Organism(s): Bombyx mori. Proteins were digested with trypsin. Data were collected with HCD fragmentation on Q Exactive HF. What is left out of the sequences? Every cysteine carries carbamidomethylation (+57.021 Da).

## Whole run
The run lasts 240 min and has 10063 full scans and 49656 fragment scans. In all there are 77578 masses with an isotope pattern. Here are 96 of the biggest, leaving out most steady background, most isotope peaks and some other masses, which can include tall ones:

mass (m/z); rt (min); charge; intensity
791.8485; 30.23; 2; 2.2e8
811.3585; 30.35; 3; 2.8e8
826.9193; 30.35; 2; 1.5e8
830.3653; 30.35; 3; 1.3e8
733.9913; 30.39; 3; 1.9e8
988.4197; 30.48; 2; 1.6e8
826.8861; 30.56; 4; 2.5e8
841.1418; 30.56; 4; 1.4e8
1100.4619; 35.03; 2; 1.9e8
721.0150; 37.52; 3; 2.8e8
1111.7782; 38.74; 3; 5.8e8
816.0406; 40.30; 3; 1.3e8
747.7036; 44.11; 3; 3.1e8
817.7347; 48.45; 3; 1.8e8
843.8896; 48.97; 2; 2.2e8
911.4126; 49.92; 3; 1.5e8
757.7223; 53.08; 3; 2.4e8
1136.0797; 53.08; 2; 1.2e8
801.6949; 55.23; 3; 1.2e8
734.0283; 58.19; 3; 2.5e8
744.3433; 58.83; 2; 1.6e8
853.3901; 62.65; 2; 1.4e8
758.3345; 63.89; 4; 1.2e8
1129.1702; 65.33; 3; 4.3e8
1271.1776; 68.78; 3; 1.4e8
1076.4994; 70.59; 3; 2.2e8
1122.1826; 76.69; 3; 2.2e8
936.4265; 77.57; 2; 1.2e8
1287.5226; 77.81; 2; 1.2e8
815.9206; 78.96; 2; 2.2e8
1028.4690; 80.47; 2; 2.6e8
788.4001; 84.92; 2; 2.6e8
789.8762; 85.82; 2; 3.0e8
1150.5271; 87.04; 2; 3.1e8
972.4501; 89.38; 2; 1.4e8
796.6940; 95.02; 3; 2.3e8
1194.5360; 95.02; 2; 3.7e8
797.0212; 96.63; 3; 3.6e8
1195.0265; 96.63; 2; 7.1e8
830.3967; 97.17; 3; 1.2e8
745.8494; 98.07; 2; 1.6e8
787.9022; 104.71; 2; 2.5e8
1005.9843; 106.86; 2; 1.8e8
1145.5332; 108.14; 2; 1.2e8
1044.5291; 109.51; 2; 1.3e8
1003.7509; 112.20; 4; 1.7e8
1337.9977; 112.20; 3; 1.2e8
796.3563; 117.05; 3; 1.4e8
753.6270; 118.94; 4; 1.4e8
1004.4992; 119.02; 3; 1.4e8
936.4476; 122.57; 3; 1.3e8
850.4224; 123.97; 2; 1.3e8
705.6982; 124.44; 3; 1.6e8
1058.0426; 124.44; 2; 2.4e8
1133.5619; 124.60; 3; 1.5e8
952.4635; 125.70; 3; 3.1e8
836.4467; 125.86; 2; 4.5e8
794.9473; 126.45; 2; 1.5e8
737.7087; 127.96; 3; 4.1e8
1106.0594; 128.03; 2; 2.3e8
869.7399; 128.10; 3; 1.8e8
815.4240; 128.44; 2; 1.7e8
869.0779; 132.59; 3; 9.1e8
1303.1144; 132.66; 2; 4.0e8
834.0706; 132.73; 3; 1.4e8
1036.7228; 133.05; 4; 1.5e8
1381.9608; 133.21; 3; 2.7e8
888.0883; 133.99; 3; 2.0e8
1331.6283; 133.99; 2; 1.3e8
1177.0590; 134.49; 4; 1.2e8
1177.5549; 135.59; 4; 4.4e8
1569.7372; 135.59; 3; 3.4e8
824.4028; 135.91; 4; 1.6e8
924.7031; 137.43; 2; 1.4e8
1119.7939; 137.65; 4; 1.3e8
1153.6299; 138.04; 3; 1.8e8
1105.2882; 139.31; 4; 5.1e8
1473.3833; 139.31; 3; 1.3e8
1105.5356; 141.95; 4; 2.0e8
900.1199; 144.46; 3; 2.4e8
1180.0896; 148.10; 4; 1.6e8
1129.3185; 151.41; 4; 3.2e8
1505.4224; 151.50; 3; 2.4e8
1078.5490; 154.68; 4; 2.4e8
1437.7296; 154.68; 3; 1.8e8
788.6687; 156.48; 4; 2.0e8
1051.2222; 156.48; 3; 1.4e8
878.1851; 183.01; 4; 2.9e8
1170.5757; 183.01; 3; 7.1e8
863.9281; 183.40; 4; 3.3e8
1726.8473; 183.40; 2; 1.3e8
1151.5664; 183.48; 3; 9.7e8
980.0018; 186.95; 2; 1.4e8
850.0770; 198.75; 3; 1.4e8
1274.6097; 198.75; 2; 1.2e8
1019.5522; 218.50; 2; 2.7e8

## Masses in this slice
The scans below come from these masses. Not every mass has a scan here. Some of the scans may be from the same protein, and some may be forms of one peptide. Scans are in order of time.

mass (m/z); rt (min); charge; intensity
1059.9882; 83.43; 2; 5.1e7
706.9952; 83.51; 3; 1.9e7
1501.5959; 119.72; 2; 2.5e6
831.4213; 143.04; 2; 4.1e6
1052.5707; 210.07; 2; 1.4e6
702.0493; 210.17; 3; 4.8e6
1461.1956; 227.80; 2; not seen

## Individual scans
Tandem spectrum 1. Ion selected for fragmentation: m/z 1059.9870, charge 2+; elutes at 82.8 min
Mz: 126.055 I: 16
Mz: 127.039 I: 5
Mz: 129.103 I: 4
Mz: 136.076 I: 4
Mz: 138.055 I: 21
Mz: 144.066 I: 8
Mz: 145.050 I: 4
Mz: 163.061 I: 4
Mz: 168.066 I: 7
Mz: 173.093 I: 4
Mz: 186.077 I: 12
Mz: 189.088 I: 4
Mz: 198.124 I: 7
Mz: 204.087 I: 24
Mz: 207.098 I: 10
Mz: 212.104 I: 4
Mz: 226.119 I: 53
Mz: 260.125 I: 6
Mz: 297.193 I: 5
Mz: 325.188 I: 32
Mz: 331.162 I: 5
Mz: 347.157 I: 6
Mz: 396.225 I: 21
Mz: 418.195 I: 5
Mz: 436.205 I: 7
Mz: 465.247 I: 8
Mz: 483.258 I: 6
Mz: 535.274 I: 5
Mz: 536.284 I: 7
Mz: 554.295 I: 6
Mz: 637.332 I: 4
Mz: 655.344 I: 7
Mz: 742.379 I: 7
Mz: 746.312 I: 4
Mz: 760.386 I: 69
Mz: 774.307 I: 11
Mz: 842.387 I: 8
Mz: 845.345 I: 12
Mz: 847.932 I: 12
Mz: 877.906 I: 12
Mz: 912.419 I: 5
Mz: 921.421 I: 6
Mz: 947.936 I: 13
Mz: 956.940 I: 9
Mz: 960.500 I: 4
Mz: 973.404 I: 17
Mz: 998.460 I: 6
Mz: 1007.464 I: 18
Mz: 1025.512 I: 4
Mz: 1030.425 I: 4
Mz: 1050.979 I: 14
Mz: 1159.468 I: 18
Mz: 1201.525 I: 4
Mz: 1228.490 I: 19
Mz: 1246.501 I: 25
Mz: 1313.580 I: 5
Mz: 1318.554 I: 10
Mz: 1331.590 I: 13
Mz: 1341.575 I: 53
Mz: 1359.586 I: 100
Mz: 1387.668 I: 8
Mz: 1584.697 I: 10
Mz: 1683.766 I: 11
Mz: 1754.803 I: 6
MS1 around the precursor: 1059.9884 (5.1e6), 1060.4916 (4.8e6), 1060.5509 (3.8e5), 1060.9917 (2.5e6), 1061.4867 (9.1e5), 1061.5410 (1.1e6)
Peptide call: ADETGYHAQGESIPQVASATS (prob. 99%)
Source protein: Cuticle protein (BMWCP11, Q1XGY6)
What each peak is: immonium Y = 136.076, internal AT = 173.093, y2-H2O = 189.088, internal PQ-CO = 198.124, y2 = 207.098, internal PQ = 226.119, y3-H2O = 260.125, internal PQV = 325.188, internal ASAT = 331.162, y4-H2O = 347.157, internal PQVA = 396.225, y5-H2O = 418.195, y5 = 436.205, internal PQVAS = 483.258, y6 = 535.274, internal PQVASA = 554.295, y8-H2O = 742.379, a7 = 746.312, y8 = 760.386, b7 = 774.307, b16 2+ = 842.387, b8 = 845.345, b17 2+ = 877.906, b18-H2O 2+ = 912.419, b18 2+ = 921.421, b19-H2O 2+ = 947.936, b19 2+ = 956.940, y10 = 960.500, b9 = 973.404, b20-H2O 2+ = 998.460, b20 2+ = 1007.464, b10 = 1030.425, precursor-H2O 2+ = 1050.979, b11 = 1159.468, b12-H2O = 1228.490, b12 = 1246.501, a13 = 1331.590, b13-H2O = 1341.575, b13 = 1359.586, b15 = 1584.697, b16 = 1683.766, b17 = 1754.803

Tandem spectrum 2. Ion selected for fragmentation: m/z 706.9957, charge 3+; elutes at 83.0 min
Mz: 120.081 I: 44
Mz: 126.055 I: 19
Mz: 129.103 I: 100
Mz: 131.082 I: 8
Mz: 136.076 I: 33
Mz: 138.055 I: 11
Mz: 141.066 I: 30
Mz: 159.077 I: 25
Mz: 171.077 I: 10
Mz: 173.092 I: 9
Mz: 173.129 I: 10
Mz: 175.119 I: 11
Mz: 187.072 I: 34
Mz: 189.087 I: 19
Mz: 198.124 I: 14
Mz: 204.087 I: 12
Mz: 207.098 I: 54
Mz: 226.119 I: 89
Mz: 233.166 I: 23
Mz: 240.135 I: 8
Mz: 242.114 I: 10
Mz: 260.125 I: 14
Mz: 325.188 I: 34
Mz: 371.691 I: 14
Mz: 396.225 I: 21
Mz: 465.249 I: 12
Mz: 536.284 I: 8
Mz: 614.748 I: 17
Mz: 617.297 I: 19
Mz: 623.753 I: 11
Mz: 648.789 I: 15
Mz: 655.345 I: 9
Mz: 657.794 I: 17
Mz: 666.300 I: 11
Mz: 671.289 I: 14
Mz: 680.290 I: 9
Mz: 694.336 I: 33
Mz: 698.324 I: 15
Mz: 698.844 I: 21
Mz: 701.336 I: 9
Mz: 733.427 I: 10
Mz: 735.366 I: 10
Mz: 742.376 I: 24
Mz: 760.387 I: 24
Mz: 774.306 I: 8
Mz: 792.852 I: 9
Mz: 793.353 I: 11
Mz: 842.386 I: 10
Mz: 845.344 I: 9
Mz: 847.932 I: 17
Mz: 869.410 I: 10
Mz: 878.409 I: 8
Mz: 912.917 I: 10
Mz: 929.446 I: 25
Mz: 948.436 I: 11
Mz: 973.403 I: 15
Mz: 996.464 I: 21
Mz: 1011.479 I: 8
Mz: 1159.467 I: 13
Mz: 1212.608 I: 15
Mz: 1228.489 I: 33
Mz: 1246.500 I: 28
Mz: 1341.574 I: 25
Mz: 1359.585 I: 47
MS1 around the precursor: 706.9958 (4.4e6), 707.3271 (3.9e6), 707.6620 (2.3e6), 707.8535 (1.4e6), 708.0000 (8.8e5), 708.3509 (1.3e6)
Same neutral mass as scan 1, in a different charge state and at about the same time. The peaks in common include scan 1's b8, b9, b11, b12, b13, b16 2+, y2 and y8.
Peptide call: ADETGYHAQGESIPQVASATS (prob. 99%)
Source protein: Cuticle protein (BMWCP11, Q1XGY6)
What each peak is: immonium Y = 136.076, a2 = 159.077, b2 = 187.072, y2-H2O = 189.087, y2 = 207.098, y3-H2O = 260.125, internal PQV = 325.188, internal PQVA = 396.225, b12-H2O 2+ = 614.748, b12 2+ = 623.753, b13-H2O 2+ = 671.289, b13 2+ = 680.290, y8-H2O = 742.376, y8 = 760.387, b7 = 774.306, b15 2+ = 792.852, b15 2+ 13C = 793.353, b16 2+ = 842.386, b8 = 845.344, b9 = 973.403, b11 = 1159.467, b12-H2O = 1228.489, b12 = 1246.500, b13-H2O = 1341.574, b13 = 1359.585

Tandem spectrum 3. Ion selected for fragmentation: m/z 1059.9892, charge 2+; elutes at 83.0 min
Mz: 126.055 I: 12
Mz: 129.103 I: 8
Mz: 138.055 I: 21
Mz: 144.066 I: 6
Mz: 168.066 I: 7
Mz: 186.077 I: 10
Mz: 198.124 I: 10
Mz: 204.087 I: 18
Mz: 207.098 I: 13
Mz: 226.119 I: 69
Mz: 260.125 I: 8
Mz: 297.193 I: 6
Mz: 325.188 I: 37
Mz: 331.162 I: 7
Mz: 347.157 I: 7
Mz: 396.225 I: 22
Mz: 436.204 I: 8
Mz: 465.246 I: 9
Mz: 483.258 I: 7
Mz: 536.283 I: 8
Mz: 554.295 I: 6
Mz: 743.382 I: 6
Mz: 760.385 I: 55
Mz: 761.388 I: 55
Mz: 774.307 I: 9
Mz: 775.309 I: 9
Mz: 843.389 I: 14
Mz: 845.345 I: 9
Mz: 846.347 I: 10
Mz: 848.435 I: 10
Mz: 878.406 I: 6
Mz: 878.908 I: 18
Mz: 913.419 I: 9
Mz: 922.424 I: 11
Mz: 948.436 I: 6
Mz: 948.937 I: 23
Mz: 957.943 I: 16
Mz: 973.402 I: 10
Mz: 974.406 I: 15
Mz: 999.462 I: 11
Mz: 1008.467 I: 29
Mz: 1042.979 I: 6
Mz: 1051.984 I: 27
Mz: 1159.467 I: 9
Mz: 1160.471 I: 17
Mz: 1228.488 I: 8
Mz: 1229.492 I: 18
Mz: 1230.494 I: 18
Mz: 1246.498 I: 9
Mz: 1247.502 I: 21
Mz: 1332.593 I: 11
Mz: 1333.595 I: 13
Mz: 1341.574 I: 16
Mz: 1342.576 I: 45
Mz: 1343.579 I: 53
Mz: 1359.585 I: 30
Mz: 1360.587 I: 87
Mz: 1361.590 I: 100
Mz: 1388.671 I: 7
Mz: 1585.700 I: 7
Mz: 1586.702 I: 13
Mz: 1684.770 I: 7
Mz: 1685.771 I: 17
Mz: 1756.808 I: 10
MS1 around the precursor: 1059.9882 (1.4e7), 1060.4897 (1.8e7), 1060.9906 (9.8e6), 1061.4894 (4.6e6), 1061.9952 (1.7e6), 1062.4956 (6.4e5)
Same neutral mass as scan 2, in a different charge state and at about the same time. Recurring here: scan 2's b7, b8, b9, b11, b12, b13, y2 and y8.
Peptide call: ADETGYHAQGESIPQVASATS (prob. 90%)
Source protein: Cuticle protein (BMWCP11, Q1XGY6)
What each peak is: y2 = 207.098, y3-H2O = 260.125, internal PQV = 325.188, internal ASAT = 331.162, y4-H2O = 347.157, internal PQVA = 396.225, y5 = 436.204, internal PQVAS = 483.258, internal PQVASA = 554.295, y8 = 760.385, b7 = 774.307, y17-NH3 2+ = 843.389, b8 = 845.345, b8 13C = 846.347, y19-H2O 2+ = 957.943, b9 = 973.402, b11 = 1159.467, b12-H2O = 1228.488, b12 = 1246.498, b13-H2O = 1341.574, b13 = 1359.585, y17-NH3 = 1685.771

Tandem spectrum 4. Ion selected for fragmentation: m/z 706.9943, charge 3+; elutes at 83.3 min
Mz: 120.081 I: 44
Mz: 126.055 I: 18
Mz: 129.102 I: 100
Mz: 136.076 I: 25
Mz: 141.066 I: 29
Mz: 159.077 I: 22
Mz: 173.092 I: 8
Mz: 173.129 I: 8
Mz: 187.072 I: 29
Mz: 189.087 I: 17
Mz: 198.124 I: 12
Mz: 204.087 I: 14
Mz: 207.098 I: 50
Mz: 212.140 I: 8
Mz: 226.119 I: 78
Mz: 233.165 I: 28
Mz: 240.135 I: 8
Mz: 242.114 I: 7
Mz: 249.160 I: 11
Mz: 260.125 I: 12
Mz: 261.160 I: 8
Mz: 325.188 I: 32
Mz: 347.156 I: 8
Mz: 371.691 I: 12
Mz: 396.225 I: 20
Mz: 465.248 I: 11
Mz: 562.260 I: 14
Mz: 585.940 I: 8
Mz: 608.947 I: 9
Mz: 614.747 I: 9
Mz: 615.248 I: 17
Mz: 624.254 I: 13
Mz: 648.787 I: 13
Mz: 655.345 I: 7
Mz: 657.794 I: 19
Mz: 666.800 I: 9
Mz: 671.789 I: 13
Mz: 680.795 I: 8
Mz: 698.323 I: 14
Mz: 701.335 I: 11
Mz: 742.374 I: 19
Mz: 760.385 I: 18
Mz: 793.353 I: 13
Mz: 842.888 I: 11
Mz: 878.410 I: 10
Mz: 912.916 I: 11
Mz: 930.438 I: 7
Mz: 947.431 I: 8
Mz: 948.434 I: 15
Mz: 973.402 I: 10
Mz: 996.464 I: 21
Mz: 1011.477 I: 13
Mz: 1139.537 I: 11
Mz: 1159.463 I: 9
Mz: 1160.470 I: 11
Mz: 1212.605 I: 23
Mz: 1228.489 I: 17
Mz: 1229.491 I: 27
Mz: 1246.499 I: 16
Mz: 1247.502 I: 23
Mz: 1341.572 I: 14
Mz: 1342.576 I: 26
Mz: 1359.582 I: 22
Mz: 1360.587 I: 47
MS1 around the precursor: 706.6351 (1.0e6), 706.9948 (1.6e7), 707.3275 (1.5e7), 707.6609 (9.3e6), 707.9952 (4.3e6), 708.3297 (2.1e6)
Same neutral mass as scan 1, at another charge and at about the same time. Shared peaks include scan 1's b9, b11, b12, b13, y2 and y8.
Peptide call: ADETGYHAQGESIPQVASATS (prob. 90%)
Source protein: Cuticle protein (BMWCP11, Q1XGY6)
What each peak is: immonium Y = 136.076, a2 = 159.077, b2 = 187.072, y2-H2O = 189.087, y2 = 207.098, y3-H2O = 260.125, internal PQV = 325.188, y4-H2O = 347.156, internal PQVA = 396.225, b12-H2O 2+ = 614.747, y8-H2O = 742.374, y8 = 760.385, b9 = 973.402, b11 = 1159.463, b11 13C = 1160.470, b12-H2O = 1228.489, b12 = 1246.499, b12 13C = 1247.502, b13-H2O = 1341.572, b13 = 1359.582

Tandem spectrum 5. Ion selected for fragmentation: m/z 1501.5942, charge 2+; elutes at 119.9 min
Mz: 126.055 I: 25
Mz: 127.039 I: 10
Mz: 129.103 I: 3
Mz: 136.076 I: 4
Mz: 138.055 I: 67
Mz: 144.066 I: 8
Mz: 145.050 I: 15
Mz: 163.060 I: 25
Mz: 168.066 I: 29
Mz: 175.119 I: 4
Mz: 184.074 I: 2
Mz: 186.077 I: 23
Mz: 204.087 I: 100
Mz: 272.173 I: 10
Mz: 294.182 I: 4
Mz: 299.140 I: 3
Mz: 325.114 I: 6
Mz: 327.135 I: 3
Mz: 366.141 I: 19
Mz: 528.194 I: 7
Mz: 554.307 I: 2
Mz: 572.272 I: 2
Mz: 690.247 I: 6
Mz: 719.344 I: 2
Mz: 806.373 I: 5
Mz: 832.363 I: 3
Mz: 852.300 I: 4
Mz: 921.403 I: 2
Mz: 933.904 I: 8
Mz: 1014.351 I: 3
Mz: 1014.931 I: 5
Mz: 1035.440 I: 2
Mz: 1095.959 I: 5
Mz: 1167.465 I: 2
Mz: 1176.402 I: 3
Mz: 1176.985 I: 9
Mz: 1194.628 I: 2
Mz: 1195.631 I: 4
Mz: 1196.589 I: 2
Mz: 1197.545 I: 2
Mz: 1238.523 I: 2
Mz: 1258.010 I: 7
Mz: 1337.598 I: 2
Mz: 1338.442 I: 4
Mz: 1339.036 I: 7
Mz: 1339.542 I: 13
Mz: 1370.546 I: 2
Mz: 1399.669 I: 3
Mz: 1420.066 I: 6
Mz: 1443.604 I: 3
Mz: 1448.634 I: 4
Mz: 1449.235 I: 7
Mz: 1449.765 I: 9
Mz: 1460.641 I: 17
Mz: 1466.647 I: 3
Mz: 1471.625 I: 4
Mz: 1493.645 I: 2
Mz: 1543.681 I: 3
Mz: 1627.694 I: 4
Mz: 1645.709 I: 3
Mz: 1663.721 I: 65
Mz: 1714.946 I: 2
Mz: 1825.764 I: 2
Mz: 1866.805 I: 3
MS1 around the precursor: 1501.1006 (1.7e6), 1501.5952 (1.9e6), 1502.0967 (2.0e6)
Peptide call: YYVN(+1540.53)DSFYDFK isolated at M+1 (prob. 90%)
Source protein: Serine protease K12H4.7 (A0A8R2QY60)
What each peak is: y1-H2O = 129.103, immonium Y = 136.076, oxonium HexNAc fragment = 138.055, oxonium HexNAc fragment = 144.066, oxonium HexNAc-2H2O = 168.066, oxonium HexNAc-H2O = 186.077, oxonium HexNAc = 204.087, y2 = 294.182, a2 = 299.140, b2 = 327.135, oxonium HexHexNAc = 366.141, oxonium Hex2HexNAc = 528.194, y4 = 572.272, y5 = 719.344, y6 = 806.373, Y1 2+ = 832.363, y7 = 921.403, Y2 2+ = 933.904, Y3 2+ = 1014.931, y8 = 1035.440, Y4 2+ = 1095.959, b9 = 1167.465, Y5 2+ = 1176.985, Y0 = 1460.641, Y1 = 1663.721, Y2 = 1866.805

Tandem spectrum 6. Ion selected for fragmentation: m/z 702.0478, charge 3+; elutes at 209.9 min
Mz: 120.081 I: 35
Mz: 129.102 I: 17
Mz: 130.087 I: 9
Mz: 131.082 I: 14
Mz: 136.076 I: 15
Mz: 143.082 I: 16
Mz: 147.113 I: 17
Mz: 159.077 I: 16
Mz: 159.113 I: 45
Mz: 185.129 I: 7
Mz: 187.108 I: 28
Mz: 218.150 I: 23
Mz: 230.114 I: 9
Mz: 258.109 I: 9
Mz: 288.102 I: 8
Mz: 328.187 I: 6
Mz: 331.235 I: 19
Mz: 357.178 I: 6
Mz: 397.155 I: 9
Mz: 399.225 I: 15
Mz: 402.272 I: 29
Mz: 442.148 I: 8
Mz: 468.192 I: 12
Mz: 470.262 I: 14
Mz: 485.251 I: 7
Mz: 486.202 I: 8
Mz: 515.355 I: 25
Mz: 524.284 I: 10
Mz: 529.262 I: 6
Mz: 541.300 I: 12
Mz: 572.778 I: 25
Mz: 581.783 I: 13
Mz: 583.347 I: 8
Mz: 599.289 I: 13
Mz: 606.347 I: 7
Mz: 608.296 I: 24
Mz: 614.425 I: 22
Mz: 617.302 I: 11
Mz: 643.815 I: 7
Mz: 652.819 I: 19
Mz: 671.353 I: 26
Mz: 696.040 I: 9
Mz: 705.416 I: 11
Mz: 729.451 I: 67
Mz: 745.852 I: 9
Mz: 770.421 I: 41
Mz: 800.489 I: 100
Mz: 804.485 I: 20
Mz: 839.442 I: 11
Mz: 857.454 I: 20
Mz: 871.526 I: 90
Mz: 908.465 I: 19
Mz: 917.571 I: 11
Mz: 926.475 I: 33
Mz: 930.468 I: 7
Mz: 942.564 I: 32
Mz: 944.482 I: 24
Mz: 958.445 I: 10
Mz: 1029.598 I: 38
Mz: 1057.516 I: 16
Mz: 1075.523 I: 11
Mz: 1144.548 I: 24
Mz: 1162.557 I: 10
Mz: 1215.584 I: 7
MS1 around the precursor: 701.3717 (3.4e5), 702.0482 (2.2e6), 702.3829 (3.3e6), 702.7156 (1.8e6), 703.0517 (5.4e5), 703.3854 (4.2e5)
Peptide call: SVVTHFVSSMSAAADVLALAK (prob. 99%)
Source protein: Cytochrome b-c1 complex subunit Rieske, mitochondrial (100134921, Q1G0W2)
What each peak is: immonium F = 120.081, y1-H2O = 129.102, y1-NH3 = 130.087, internal SA-CO = 131.082, internal AA = 143.082, y1 = 147.113, internal SA = 159.077, a2 = 159.113, internal LA = 185.129, b2 = 187.108, y2 = 218.150, internal SAA = 230.114, internal AAD = 258.109, internal DVL = 328.187, y3 = 331.235, internal AADV = 357.178, internal ADVL = 399.225, y4 = 402.272, internal VTHF = 485.251, y5 = 515.355, b5 = 524.284, b10-H2O 2+ = 529.262, b11-H2O 2+ = 572.778, b11 2+ = 581.783, b12-H2O 2+ = 608.296, y6 = 614.425, b12 2+ = 617.302, b13-H2O 2+ = 643.815, b13 2+ = 652.819, b6 = 671.353, precursor-H2O 3+ = 696.040, y7 = 729.451, b15 2+ = 745.852, b7 = 770.421, y8 = 800.489, b8-H2O = 839.442, b8 = 857.454, y9 = 871.526, b9-H2O = 926.475, y10 = 942.564, b9 = 944.482, y11 = 1029.598, b10-H2O = 1057.516, b10 = 1075.523, b11-H2O = 1144.548, b11 = 1162.557, b12-H2O = 1215.584

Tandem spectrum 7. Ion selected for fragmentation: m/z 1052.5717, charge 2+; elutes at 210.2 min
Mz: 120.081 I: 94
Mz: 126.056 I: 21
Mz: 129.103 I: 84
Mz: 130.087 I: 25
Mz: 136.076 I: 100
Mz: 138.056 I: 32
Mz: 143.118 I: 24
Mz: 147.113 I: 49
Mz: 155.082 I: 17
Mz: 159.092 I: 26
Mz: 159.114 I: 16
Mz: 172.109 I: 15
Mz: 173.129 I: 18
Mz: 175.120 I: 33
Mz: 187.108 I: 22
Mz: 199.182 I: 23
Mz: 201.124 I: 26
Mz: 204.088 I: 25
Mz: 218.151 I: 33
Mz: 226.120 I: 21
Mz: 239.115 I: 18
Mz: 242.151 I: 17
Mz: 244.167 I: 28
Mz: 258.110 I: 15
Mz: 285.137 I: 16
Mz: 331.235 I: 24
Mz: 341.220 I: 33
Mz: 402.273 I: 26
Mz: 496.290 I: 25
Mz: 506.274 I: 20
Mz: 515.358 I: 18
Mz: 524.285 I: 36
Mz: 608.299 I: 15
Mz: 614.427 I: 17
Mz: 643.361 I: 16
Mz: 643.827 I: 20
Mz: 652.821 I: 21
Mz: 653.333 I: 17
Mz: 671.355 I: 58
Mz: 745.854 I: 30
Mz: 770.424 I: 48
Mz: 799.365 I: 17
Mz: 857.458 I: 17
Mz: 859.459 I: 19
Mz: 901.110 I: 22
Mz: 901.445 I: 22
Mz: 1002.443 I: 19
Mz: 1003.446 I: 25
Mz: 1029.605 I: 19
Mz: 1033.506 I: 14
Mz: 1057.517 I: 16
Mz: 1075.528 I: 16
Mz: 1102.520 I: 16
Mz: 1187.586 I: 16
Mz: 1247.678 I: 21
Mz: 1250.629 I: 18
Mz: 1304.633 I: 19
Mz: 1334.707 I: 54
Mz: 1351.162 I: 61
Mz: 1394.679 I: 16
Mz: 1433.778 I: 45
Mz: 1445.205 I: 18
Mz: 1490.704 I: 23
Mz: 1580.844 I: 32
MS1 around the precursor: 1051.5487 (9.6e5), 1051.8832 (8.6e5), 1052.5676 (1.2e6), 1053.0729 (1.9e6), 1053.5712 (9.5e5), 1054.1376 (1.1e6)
The same neutral mass as scan 6, at another charge and at about the same time. Recurring here: that scan's b15 2+, y1, y2, y3, y4, y5, y6 and y11.
Peptide call: SVVTHFVSSMSAAADVLALAK (prob. 99%)
Source protein: Cytochrome b-c1 complex subunit Rieske, mitochondrial (100134921, Q1G0W2)
What each peak is: immonium F = 120.081, y1-H2O = 129.103, y1-NH3 = 130.087, y1 = 147.113, a2 = 159.114, b2 = 187.108, y2-NH3 = 201.124, y2 = 218.151, internal TH = 239.115, internal AAD = 258.110, internal HF = 285.137, y3 = 331.235, y4 = 402.273, a5 = 496.290, b5-H2O = 506.274, y5 = 515.358, b5 = 524.285, b12-H2O 2+ = 608.299, y6 = 614.427, a6 = 643.361, b13 2+ = 652.821, b6 = 671.355, b15 2+ = 745.854, b7 = 770.424, b8 = 857.458, y17 2+ = 859.459, y11 = 1029.605, b10-H2O = 1057.517, b10 = 1075.528, y13 = 1247.678, b13 = 1304.633, y14 = 1334.707, y15 = 1433.778, b15 = 1490.704, y16 = 1580.844

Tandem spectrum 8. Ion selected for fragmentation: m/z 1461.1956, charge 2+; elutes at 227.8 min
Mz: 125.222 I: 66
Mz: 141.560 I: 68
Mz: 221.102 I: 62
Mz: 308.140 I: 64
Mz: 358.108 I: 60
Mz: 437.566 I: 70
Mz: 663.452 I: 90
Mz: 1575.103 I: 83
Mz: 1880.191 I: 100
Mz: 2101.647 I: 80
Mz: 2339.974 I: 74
Peptide call: (-17.03)-QMDMMDMDNTRISEQINLEIQRVK (prob. 60%)
Source protein: Outer dense fiber protein 2 (A0A8R2LV36), if the peptide is right
What each peak is: b3 = 358.108

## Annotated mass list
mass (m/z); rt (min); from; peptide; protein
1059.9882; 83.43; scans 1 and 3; ADETGYHAQGESIPQVASATS; BMWCP11
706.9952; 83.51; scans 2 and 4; ADETGYHAQGESIPQVASATS; BMWCP11
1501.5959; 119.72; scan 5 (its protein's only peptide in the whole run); YYVN(+1540.53)DSFYDFK isolated at M+1; Serine protease K12H4.7 (A0A8R2QY60) (rests on one peptide)
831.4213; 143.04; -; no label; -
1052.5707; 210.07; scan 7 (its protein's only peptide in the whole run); SVVTHFVSSMSAAADVLALAK; Cytochrome b-c1 complex subunit Rieske, mitochondrial (Q1G0W2) (rests on one peptide)
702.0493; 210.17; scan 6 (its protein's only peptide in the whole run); SVVTHFVSSMSAAADVLALAK; Cytochrome b-c1 complex subunit Rieske, mitochondrial (Q1G0W2) (rests on one peptide)
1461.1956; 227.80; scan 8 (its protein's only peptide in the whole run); (-17.03)-QMDMMDMDNTRISEQINLEIQRVK (uncertain); Outer dense fiber protein 2 (A0A8R2LV36), if the peptide is right (rests on one peptide)